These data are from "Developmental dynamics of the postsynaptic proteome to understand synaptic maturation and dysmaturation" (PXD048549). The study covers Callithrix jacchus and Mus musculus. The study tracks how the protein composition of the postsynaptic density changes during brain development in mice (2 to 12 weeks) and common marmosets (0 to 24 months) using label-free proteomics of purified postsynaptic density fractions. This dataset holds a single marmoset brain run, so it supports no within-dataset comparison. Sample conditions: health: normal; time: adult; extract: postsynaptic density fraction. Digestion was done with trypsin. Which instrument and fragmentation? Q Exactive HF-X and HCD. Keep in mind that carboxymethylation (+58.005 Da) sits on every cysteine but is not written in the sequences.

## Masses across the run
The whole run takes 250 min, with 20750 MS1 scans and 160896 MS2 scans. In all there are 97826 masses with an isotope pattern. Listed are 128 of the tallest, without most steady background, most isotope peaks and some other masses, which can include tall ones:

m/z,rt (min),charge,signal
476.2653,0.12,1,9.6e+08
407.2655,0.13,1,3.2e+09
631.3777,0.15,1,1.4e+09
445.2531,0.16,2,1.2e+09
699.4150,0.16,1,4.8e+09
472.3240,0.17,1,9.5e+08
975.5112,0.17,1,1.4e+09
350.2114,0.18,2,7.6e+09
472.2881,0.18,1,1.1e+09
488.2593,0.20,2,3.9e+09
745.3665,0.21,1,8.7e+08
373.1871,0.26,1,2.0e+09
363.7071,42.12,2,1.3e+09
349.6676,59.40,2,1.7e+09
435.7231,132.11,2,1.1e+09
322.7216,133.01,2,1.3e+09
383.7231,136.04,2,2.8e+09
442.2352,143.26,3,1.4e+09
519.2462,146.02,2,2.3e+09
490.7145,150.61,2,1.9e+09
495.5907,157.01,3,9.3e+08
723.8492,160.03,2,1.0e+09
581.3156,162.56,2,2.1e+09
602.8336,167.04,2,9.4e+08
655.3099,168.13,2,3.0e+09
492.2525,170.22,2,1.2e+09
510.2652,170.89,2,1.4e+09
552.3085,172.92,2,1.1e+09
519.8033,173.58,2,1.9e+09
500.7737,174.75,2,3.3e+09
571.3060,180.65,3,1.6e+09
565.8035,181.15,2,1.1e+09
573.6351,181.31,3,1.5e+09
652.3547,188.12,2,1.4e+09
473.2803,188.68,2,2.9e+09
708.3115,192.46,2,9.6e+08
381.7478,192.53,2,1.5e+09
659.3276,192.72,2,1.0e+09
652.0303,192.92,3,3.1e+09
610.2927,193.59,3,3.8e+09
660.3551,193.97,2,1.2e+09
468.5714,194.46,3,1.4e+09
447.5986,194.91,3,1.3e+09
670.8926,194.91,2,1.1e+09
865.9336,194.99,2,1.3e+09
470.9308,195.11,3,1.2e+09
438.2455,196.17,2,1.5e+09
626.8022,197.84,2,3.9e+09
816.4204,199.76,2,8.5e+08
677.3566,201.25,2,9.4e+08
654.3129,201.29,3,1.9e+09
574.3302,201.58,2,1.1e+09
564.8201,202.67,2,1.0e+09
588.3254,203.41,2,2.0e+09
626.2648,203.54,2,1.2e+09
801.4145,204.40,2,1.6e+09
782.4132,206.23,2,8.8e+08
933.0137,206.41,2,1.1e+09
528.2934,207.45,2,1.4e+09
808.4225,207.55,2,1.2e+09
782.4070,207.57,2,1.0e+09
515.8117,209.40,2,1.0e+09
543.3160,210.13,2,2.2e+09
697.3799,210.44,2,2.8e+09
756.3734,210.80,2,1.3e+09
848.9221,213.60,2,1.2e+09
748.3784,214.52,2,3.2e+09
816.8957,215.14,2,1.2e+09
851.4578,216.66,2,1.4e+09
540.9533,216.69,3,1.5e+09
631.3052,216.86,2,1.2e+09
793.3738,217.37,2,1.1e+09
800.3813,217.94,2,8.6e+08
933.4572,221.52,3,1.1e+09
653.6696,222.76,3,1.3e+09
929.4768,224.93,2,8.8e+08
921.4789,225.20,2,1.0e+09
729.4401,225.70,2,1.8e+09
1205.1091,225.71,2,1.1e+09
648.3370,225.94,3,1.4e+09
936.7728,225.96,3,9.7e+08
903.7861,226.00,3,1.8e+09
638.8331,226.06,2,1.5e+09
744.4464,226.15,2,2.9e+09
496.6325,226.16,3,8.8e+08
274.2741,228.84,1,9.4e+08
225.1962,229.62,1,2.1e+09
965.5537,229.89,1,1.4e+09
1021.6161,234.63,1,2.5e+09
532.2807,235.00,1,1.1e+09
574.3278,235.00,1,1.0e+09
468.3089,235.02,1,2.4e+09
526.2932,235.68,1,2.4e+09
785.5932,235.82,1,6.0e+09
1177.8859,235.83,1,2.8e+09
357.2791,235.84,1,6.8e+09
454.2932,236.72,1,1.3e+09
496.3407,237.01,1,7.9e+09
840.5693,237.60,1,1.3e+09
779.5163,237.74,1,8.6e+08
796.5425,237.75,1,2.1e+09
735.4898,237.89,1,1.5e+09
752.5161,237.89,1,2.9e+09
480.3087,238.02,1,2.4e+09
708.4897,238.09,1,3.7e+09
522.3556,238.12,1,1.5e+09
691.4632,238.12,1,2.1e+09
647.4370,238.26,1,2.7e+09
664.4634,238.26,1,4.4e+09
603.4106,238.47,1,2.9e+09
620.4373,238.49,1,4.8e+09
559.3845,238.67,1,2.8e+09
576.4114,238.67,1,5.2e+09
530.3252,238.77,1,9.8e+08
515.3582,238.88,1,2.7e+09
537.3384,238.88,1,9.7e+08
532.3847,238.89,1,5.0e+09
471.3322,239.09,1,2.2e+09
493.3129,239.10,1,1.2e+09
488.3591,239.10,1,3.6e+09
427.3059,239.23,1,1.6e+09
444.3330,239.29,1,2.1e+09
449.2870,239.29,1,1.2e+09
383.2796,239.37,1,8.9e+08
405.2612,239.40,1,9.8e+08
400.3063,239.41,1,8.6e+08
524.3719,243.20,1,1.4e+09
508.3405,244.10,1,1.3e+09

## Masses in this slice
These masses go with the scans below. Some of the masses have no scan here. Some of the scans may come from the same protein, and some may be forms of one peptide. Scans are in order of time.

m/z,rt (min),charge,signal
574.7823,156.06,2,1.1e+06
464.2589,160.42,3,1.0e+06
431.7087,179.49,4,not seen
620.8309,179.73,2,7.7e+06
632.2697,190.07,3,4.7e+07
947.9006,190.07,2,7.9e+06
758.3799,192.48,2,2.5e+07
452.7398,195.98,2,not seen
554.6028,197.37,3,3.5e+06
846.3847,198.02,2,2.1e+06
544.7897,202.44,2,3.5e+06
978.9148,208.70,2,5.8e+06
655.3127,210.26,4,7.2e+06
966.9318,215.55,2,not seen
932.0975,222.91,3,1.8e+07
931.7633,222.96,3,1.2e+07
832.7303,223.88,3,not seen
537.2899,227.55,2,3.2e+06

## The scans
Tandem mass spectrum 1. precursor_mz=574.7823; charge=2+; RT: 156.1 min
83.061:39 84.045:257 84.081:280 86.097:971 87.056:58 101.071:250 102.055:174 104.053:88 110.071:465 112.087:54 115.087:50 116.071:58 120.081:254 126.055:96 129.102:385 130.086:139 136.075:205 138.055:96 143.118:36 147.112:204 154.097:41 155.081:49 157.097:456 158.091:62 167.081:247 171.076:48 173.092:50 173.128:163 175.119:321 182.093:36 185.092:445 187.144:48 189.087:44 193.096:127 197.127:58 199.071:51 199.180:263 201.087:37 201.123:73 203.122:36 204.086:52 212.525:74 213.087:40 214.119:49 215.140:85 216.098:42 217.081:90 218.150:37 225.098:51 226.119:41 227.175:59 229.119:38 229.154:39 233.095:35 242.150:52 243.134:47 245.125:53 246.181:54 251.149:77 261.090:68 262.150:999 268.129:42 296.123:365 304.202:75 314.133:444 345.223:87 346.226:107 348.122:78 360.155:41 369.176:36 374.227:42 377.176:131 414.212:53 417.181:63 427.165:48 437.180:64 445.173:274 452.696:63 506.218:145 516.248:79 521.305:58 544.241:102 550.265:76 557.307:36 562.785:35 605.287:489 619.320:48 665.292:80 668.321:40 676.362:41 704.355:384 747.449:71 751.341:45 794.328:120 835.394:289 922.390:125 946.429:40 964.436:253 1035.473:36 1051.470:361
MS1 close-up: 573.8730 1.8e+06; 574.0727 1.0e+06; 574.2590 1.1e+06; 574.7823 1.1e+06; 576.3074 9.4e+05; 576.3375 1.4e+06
Peptide call: ILQEDLTCR
Reliability: 99%
Explained peaks: imm. E-H2O 84.045, imm. L/I 86.097, imm. Q 101.071, imm. E 102.055, imm. R-NH3 112.087, y1-NH3 158.091, y1 175.119, a2 199.180, b2 227.175, y3 437.180, y7-H2O(2+) 452.696, y4 550.265, y5 665.292, y6 794.328, y7 922.390, y8 1035.473

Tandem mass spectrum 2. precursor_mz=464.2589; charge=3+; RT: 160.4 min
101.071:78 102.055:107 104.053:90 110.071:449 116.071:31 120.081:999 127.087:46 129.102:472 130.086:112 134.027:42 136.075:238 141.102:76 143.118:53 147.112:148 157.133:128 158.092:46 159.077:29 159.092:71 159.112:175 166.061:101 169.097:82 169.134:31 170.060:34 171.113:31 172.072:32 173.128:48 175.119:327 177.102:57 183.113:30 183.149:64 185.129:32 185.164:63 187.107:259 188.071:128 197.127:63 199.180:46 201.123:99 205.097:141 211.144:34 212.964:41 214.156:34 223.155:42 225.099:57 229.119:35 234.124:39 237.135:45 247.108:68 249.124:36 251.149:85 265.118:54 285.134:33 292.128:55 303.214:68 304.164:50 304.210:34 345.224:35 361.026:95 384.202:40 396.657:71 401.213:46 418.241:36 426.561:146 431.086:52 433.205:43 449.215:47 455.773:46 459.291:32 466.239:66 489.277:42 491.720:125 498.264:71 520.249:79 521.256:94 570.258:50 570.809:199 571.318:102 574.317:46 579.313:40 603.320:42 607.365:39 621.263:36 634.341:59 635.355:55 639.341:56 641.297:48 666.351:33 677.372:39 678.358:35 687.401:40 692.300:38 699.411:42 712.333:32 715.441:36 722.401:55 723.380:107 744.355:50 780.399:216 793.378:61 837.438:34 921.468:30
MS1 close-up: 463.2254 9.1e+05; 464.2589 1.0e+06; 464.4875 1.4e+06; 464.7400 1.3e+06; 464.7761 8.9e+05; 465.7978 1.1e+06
Peptide call: IHFRPELPPER
Reliability: 99%
Explained peaks: imm. E 102.055, imm. H 110.071, imm. F 120.081, y1-NH3 158.092, y1 175.119, a2 223.155, b2 251.149, y2 304.164, y3 401.213, y10(3+) 426.561, y4 498.264, y9(2+) 570.809, b5-NH3 634.341, y10(2+) 639.341, y7 837.438

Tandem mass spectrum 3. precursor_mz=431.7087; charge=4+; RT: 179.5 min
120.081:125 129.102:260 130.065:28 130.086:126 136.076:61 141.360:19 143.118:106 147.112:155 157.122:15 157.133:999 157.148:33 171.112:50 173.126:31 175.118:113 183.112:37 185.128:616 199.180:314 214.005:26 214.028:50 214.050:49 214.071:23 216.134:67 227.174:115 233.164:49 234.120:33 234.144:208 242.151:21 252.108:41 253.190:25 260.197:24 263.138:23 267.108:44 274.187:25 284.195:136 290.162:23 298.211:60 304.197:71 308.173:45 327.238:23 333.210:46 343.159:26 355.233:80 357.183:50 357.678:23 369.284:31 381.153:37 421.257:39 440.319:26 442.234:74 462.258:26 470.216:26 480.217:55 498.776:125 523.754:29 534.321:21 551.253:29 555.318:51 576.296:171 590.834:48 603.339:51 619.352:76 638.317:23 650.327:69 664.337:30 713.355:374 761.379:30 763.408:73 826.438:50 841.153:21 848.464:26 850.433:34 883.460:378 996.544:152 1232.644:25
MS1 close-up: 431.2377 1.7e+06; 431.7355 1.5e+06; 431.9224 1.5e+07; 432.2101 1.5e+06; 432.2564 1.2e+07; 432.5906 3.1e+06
Peptide call: no confident match

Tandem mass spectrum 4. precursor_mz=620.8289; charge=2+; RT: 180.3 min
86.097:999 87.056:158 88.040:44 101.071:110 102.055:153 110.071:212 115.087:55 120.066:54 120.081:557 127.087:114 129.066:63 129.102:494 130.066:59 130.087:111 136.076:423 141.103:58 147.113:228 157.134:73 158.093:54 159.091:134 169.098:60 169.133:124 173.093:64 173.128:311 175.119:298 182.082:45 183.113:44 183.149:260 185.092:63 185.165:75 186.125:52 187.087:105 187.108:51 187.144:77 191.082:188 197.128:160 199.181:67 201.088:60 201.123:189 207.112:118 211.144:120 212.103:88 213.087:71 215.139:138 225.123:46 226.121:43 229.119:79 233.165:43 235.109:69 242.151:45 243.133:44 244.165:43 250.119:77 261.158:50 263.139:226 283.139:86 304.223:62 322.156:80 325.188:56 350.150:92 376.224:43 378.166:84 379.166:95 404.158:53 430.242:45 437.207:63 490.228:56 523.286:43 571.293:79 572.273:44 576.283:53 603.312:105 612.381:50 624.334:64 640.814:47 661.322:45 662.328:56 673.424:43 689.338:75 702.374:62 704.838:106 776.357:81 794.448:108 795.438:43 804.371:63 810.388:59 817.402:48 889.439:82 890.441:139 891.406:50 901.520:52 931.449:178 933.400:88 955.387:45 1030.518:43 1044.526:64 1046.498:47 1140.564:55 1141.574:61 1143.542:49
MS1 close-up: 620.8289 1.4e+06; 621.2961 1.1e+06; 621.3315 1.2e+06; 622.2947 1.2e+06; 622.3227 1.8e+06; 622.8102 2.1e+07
Peptide call: VPINDVLAEDR
Reliability: 99%
Explained peaks: imm. L/I 86.097, imm. N 87.056, imm. D 88.040, imm. E 102.055, y1-NH3 158.093, a2 169.133, y1 175.119, b2 197.128, PIN internal 325.188, y4 490.228, y10(2+) 571.293, y5 603.312, y6 702.374, y7 817.402, y8 931.449, y9 1044.526, y10 1141.574

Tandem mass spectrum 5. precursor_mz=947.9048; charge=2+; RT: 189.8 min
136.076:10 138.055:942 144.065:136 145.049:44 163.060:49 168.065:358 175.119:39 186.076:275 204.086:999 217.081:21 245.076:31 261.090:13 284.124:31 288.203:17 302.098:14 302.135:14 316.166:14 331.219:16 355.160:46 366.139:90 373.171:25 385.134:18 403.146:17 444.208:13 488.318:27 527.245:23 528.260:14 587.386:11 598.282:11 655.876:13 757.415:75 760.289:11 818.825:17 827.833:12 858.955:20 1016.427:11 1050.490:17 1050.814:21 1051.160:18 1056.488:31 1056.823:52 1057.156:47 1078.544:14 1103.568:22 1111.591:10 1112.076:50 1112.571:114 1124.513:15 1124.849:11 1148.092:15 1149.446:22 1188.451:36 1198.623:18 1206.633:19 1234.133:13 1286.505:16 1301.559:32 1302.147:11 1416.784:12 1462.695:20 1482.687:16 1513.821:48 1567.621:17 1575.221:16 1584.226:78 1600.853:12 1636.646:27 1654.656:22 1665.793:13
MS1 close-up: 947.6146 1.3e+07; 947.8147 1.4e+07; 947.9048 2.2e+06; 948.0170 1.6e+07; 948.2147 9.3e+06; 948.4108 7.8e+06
Peptide call: FSVCVLGDQQHCDEAK
Reliability: 90%
Explained peaks: b3-H2O 316.166, y4-H2O 444.208, y6 760.289, y8 1016.427, y10 1188.451, y11 1301.559

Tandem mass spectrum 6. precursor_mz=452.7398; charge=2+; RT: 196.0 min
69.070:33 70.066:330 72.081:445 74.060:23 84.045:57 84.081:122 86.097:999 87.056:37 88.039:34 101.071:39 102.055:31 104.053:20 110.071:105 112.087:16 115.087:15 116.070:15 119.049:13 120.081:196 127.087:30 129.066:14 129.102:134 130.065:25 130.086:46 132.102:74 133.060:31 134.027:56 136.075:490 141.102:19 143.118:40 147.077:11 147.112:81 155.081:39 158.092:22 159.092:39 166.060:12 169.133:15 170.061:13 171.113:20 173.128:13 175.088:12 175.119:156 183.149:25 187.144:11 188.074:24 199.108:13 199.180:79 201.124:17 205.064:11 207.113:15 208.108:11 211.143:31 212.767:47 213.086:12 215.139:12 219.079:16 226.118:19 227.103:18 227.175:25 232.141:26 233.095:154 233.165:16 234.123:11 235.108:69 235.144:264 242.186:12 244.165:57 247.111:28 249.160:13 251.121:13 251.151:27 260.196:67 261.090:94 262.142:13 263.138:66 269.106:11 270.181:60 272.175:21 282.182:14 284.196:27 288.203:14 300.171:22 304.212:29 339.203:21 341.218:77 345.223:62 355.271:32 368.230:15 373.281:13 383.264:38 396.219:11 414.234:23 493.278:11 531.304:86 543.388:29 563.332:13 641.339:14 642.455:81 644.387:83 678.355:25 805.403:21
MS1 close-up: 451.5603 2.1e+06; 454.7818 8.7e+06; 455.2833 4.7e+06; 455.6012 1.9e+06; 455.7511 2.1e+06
Peptide call: VCLWIGR
Reliability: 75%
Could also be: VCLWLGR (prob. 25%)
Explained peaks for the first candidate: imm. V 72.081, imm. L/I 86.097, imm. R-NH3 112.087, y1-NH3 158.092, imm. W 159.092, y1 175.119, y2 232.141, a2 233.095, b2 261.090, y3 345.223, y4 531.304, y5 644.387, y6 805.403

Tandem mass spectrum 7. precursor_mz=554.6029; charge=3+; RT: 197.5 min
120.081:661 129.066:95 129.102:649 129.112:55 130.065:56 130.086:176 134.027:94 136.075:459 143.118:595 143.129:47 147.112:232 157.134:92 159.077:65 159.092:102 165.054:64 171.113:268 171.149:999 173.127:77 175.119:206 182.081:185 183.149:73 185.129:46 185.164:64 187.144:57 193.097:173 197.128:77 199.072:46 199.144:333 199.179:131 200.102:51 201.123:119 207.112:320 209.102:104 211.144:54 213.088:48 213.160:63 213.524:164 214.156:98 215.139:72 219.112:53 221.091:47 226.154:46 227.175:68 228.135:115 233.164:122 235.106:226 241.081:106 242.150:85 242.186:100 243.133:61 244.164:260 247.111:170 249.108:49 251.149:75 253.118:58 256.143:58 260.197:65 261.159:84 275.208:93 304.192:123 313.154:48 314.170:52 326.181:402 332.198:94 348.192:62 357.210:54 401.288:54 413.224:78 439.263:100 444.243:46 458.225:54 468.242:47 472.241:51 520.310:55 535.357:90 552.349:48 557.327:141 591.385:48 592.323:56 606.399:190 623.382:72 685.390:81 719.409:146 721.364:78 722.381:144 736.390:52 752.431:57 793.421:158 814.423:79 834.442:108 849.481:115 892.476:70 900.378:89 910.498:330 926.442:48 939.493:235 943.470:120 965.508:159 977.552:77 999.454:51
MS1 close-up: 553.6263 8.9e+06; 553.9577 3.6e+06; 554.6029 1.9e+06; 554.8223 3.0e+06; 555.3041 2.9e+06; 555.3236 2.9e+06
Peptide call: no confident match
A peptide near this m/z would explain some peaks: KVESLQEEIAFLKK/3 at m/z 554.65, with y1 147.112, y2 275.208, b4 444.243, y4 535.357, b5 557.327, y5 606.399, b6 685.390, b8 943.470

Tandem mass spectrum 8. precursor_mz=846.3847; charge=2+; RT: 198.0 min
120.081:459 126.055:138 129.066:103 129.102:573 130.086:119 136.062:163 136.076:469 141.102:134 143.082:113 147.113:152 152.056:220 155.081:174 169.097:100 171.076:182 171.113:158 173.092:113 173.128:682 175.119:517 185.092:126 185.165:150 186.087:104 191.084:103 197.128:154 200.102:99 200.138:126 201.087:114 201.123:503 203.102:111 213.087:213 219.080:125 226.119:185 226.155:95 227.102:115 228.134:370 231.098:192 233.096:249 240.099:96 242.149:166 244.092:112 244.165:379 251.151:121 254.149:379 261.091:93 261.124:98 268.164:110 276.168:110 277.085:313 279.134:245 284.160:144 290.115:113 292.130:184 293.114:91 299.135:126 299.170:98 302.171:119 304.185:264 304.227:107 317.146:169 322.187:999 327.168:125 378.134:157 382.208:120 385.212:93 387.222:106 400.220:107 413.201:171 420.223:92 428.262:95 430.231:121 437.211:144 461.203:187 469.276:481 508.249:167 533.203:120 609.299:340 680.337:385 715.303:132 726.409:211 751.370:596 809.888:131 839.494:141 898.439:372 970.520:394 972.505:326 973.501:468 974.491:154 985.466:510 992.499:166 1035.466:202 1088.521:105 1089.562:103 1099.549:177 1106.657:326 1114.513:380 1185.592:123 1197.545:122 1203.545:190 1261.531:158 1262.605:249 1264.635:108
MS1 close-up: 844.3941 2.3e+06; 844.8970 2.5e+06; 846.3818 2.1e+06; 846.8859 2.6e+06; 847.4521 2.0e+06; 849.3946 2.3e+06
Peptide call: SITEM(+15.99)ESFAATADFR
Reliability: 99%
Explained peaks: imm. F 120.081, a2 173.128, y1 175.119, b2 201.123, b3-H2O 284.160, b3 302.171, y2 322.187, TEM(+15.99) internal 378.134, b4-H2O 413.201, y3 437.211, y4 508.249, y5 609.299, y6 680.337, y7 751.370, y8 898.439, y9 985.466, y10 1114.513, y11-CH4SO 1197.545

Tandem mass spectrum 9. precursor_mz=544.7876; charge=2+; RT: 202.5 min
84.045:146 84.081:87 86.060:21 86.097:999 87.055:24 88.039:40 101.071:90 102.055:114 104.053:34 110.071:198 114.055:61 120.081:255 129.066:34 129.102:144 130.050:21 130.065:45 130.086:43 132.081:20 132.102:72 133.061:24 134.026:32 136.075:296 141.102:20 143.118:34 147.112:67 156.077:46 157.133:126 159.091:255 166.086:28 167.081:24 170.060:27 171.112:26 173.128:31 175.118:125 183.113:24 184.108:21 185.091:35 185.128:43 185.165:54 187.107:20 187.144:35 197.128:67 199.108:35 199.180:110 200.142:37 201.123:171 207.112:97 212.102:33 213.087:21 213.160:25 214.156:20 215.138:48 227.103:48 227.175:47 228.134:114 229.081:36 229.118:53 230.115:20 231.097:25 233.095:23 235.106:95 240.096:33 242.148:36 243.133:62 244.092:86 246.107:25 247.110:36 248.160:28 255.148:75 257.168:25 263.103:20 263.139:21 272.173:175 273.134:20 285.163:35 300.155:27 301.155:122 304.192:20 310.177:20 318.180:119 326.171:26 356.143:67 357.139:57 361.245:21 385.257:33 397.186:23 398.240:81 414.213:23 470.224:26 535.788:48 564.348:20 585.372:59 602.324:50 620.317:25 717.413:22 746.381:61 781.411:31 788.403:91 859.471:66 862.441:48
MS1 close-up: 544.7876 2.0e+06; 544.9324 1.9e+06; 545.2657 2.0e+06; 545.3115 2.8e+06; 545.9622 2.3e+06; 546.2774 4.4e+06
Peptide call: QTLCSLLPR
Reliability: 90%
Explained peaks: imm. Q-NH3 84.045, imm. L/I 86.097, a1 101.071, y1 175.118, b2-H2O 212.102, b2-NH3 213.087, b2 230.115, y2-NH3 255.148, y2 272.173, b3-NH3 326.171, y3 385.257, precursor-H2O(2+) 535.788, y5 585.372, y6 746.381, y7 859.471

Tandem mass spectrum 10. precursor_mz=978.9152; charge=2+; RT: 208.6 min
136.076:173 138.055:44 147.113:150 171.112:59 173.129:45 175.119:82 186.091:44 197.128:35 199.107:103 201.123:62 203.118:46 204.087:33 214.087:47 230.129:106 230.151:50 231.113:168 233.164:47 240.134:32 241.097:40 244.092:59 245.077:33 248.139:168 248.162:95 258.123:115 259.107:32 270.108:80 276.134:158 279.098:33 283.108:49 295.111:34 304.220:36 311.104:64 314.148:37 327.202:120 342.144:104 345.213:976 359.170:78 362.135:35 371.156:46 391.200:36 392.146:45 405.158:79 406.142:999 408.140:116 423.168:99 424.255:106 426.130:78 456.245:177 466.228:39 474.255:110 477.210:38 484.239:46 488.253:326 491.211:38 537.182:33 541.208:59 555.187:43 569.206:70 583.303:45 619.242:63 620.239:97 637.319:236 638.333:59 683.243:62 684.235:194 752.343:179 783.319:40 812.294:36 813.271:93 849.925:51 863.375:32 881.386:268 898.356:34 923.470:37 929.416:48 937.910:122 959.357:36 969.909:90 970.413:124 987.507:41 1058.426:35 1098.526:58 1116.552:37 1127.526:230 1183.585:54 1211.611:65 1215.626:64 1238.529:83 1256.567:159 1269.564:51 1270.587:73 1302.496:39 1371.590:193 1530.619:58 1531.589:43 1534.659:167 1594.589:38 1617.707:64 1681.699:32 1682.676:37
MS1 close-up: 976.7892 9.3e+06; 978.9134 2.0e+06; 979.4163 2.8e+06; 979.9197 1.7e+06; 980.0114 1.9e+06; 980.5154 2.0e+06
Peptide call: QFM(+15.99)YDEFVEDYEPTK
Reliability: 99%
Explained peaks: imm. Y 136.076, y1 147.113, PT-CO internal 171.112, PT internal 199.107, y2-H2O 230.151, DE internal 245.077, a2 248.139, y2 248.162, b2-H2O 258.123, b2-NH3 259.107, b2 276.134, YD internal 279.098, M(+15.99)Y-CO internal 283.108, FM(+15.99) internal 295.111, M(+15.99)Y internal 311.104, y3-H2O 327.202, y3 345.213, b3-CH4SO 359.170, DEF internal 392.146, b3-H2O 405.158, b3-NH3 406.142, YDE internal 408.140, b3 423.168, M(+15.99)YD internal 426.130, y4-H2O 456.245, y4 474.255, DEFV internal 491.211, EDYE internal 537.182, b4-NH3 569.206, y5 637.319, b5-H2O 683.243, b5-NH3 684.235, y6 752.343, b6-H2O 812.294, b6-NH3 813.271, y7-H2O 863.375, y7 881.386, b7-H2O 959.357, precursor-H2O(2+) 969.909, precursor-H2O(2+)+i 970.413, b8-H2O 1058.426, y9 1127.526, y10 1256.567, b10-H2O 1302.496, y11 1371.590, y12 1534.659, b12-H2O 1594.589, y13 1681.699

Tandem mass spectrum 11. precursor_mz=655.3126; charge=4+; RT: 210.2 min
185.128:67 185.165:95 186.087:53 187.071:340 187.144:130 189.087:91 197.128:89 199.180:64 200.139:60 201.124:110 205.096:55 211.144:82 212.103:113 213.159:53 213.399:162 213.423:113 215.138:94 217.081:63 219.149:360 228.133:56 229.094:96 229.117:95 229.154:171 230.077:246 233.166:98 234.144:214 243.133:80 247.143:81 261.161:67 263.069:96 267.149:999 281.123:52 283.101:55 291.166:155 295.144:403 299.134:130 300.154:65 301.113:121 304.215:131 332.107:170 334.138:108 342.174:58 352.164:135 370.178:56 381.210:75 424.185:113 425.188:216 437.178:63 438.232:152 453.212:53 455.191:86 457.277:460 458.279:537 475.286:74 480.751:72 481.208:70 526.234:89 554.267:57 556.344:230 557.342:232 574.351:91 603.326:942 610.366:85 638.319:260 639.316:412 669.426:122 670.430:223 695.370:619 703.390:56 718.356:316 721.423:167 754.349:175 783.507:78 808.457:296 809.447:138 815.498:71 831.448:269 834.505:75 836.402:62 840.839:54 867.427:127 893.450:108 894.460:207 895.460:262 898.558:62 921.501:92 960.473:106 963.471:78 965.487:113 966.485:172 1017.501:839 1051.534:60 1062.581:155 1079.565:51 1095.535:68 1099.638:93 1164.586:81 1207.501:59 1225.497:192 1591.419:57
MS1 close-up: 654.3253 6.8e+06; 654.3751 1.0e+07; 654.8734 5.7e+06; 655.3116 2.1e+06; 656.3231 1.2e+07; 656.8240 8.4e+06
Peptide call: ECPSRPHQTMPNSSSLLGSLFGSK
Reliability: 90%
Explained peaks: y2 234.144, a2 263.069, y3 291.166, y4 438.232, y7 695.370, y8 808.457, b15-NH3(2+) 840.839, y22(2+) 1164.586, b10-H2O 1207.501, b10 1225.497

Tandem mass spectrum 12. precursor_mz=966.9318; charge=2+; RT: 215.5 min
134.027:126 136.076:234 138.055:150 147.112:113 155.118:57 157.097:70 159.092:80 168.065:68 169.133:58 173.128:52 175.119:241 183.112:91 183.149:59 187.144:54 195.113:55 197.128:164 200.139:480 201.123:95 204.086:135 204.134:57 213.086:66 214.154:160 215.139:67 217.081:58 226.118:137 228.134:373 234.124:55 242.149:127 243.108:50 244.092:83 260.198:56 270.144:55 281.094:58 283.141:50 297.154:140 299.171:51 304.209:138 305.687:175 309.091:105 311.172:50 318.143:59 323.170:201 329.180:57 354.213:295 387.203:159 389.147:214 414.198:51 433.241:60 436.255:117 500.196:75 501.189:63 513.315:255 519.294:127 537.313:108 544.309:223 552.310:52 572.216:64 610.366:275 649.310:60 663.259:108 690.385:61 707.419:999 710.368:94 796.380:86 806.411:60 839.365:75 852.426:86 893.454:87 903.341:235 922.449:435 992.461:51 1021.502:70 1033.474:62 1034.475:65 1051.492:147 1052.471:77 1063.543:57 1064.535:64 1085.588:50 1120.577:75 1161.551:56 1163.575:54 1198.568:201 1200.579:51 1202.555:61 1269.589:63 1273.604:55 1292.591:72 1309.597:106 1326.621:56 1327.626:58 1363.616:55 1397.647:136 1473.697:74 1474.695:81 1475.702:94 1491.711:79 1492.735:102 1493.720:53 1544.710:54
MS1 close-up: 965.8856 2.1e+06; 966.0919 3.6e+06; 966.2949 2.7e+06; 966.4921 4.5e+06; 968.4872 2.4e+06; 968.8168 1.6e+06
Peptide call: NLCFAQFEPDSAEYIK
Reliability: 90%
Explained peaks: imm. Y 136.076, y1 147.112, a2 200.139, b2 228.134, y2 260.198, b3 389.147, PDSAE internal 500.196, y4 552.310, PDSAEY internal 663.259, y6 710.368, y8 922.449, y9-H2O 1033.474, y9-NH3 1034.475, y9 1051.492, y10 1198.568, y11-NH3 1309.597, y11 1326.621, y11+i 1327.626, y12 1397.647, y13 1544.710

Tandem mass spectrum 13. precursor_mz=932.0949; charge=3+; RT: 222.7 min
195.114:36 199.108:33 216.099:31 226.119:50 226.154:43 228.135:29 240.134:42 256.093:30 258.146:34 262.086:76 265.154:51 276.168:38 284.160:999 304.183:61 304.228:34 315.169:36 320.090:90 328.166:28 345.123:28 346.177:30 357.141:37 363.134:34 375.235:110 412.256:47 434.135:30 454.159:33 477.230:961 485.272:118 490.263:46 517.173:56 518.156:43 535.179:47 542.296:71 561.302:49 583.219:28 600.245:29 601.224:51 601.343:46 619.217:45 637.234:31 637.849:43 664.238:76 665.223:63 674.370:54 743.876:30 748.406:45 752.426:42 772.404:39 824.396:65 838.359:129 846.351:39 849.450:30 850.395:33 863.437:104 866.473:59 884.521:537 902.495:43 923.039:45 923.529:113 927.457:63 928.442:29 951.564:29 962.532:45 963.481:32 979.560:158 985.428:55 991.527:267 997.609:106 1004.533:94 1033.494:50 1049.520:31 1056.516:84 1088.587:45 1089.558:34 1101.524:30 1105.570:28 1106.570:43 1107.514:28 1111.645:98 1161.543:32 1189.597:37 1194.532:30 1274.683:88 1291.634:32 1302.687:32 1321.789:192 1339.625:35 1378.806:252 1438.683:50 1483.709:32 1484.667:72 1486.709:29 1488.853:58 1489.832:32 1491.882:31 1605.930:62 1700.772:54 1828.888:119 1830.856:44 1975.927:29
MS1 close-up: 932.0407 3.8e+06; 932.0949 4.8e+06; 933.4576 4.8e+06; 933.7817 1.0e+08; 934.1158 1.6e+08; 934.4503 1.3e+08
Peptide call: GDM(+15.99)NTFPTFTFEDPKFEVFDKPPA isolated at M+1
Reliability: 90%
Explained peaks: b3-CH4SO 256.093, y3 284.160, b3 320.090, TFP-H2O internal 328.166, M(+15.99)NT-H2O internal 345.123, TFP internal 346.177, M(+15.99)NT internal 363.134, y4 412.256, b4 434.135, VFDK internal 490.263, b5-H2O 517.173, b5-NH3 518.156, b5 535.179, y11(2+) 637.849, b6-H2O 664.238, b6-NH3 665.223, PKFEVF internal 748.406, y14-H2O(2+) 824.396, y9 1049.520, y18(2+) 1056.516, y11 1274.683

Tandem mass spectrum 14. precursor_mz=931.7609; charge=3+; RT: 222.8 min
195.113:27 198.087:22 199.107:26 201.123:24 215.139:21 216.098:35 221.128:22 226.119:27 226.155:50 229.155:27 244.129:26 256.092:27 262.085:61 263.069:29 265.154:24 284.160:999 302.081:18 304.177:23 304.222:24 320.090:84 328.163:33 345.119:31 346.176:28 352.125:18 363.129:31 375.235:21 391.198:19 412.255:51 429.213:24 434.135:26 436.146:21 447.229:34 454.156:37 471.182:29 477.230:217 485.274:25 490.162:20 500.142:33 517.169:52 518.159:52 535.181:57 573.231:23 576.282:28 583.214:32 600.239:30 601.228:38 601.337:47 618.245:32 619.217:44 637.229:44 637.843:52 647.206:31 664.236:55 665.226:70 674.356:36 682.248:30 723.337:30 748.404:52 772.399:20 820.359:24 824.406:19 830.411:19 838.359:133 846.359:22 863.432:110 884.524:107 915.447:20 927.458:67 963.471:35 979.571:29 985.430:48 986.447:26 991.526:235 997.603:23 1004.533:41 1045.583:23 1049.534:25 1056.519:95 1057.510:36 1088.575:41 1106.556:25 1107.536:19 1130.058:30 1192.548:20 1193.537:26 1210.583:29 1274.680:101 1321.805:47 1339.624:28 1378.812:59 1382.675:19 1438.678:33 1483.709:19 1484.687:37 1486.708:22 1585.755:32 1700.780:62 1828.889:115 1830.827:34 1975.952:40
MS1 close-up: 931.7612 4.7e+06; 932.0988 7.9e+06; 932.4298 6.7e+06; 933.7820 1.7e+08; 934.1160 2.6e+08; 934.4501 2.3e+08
Peptide call: GDM(+15.99)NTFPTFTFEDPKFEVFDKPPA
Reliability: 90%
Explained peaks: b3-CH4SO 256.092, y3 284.160, b3-H2O 302.081, b3 320.090, TFP-H2O internal 328.163, TFP internal 346.176, FDK internal 391.198, y4 412.255, b4 434.135, b5-CH4SO 471.182, b5-H2O 517.169, b5-NH3 518.159, b5 535.181, PKFEV internal 601.337, y11(2+) 637.843, b6-H2O 664.236, b6-NH3 665.226, y6 674.356, b6 682.248, PTFTFE internal 723.337, PKFEVF internal 748.404, y14-H2O(2+) 824.406, y9 1049.534, y18(2+) 1056.519, y19(2+) 1130.058, y11 1274.680
Likely interfering peptide: KEGGLGPLNIPLLADVTR/2 at m/z 932.04, with y3 375.235, b5 485.274, y8 884.524, y9 997.603, y13 1378.812

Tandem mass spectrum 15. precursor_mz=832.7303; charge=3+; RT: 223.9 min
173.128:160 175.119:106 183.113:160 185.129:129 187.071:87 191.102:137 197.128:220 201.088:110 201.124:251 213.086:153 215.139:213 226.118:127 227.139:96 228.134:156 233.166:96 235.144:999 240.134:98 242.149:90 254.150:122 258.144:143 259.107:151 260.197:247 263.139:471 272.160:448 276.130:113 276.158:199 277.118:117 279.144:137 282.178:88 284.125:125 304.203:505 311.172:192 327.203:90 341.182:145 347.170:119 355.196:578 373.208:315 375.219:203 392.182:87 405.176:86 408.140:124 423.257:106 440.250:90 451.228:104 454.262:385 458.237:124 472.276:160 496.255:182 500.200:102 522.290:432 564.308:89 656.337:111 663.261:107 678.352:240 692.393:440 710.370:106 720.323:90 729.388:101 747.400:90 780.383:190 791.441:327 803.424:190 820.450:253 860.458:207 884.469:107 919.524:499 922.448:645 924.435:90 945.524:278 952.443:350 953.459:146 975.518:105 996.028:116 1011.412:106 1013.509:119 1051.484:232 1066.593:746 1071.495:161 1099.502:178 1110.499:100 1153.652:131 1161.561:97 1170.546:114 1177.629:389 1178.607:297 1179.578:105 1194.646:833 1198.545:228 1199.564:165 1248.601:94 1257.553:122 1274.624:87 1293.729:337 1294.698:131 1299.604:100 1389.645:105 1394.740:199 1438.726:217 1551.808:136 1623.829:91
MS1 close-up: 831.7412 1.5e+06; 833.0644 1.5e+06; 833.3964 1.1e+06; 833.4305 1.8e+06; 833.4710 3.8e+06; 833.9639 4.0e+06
Relative to scan 12, this peptide measures about 563.32 Da heavier. The peaks in common include that scan's y2, y6, y8, y9 and y10. Moved by the same mass: scan 12's b2 to 791.441 (b7 here).
Peptide call: HVDVLNLCFAQFEPDSAEYIK
Reliability: 99%
Explained peaks: b4(2+) 226.118, y2 260.197, y6-NH3(2+) 347.170, y3 423.257, b4 451.228, b5 564.308, b6 678.352, y6 710.370, b7 791.441, y8 922.448, b8 952.443, y9 1051.484, b9 1099.502, b19-NH3(2+) 1110.499, b10 1170.546, y10 1198.545
Likely interfering peptide: SALTVQFVQGIFVEK/2 at m/z 833.46, with b3 272.160, b4 373.208, y3 375.219, b5 472.276, y4 522.290, y6 692.393, b7 747.400, y7 820.450, y8 919.524, y10 1194.646

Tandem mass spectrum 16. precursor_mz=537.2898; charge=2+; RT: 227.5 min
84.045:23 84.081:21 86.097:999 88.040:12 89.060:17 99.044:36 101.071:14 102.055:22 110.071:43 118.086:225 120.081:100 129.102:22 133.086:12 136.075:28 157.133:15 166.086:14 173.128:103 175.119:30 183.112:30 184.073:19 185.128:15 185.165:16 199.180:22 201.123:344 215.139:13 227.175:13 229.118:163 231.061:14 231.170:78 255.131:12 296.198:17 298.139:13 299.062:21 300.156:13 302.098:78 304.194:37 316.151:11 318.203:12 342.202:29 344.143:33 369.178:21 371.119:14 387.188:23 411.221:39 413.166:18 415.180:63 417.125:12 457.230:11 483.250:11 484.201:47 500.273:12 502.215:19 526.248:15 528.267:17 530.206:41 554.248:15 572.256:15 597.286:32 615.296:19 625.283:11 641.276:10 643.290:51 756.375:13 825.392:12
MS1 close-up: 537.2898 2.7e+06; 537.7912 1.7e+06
Peptide call: DLIDDAISLV
Reliability: 99%
Explained peaks: imm. L/I 86.097, a1 88.040, y1 118.086, AI-CO internal 157.133, AI internal 185.128, LI-CO internal 199.180, a2 201.123, LI internal 227.175, b2 229.118, DD internal 231.061, y2 231.170, DAI internal 300.156, DDA internal 302.098, y3 318.203, b3 342.202, IDD internal 344.143, DAIS internal 387.188, IDDA internal 415.180, b4 457.230, b5-H2O 554.248, b5 572.256, a6 615.296, b6-H2O 625.283, b6 643.290, b7 756.375, b8-H2O 825.392

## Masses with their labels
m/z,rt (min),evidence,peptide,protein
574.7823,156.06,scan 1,ILQEDLTCR,LRP1
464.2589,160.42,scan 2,IHFRPELPPER,MAOA
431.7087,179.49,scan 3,unknown,-
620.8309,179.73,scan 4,VPINDVLAEDR,MRPS22
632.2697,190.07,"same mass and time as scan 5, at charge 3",FSVCVLGDQQHCDEAK,Ribosomal protein (F7F1S3)
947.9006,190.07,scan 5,FSVCVLGDQQHCDEAK,Ribosomal protein (F7F1S3)
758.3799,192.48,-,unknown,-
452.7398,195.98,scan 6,VCLWIGR (I or L uncertain),LRP1
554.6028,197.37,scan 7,unknown,-
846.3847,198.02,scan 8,SITEM(+15.99)ESFAATADFR,Rala
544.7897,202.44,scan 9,QTLCSLLPR,PHKB
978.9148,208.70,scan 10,QFM(+15.99)YDEFVEDYEPTK,Rala (or a close relative)
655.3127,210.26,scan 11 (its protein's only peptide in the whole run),ECPSRPHQTMPNSSSLLGSLFGSK,IQSEC1 (rests on one peptide)
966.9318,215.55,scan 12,NLCFAQFEPDSAEYIK,MRPS22
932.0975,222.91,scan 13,GDM(+15.99)NTFPTFTFEDPKFEVFDKPPA isolated at M+1,"ATP synthase peripheral stalk subunit F6, mitochondrial (A0A2R8MPE4)"
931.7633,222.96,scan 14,GDM(+15.99)NTFPTFTFEDPKFEVFDKPPA,"ATP synthase peripheral stalk subunit F6, mitochondrial (A0A2R8MPE4)"
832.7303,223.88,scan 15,HVDVLNLCFAQFEPDSAEYIK,MRPS22
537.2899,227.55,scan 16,DLIDDAISLV,MRPS22

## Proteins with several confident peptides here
- Scans 1 and 6: 2 peptides of Prolow-density lipoprotein receptor-related protein 1 (LRP1, U3CVC5). These scans cover residues 2510-2518 and 3708-3714 of its 4544 residues.
- Scans 4, 12, 15 and 16: 4 peptides of Mitochondrial ribosomal protein S22 (MRPS22, A0A5F4WA84). These scans cover residues 139-149, 227-247 and 295-304 of its 363 residues.
- Scans 8 and 10: 2 peptides of Ras-related protein Ral-A (Rala, P63321, Mus musculus). These scans cover residues 33-47 and 94-108 of its 206 residues. 1 of the peptides could also come from a close relative.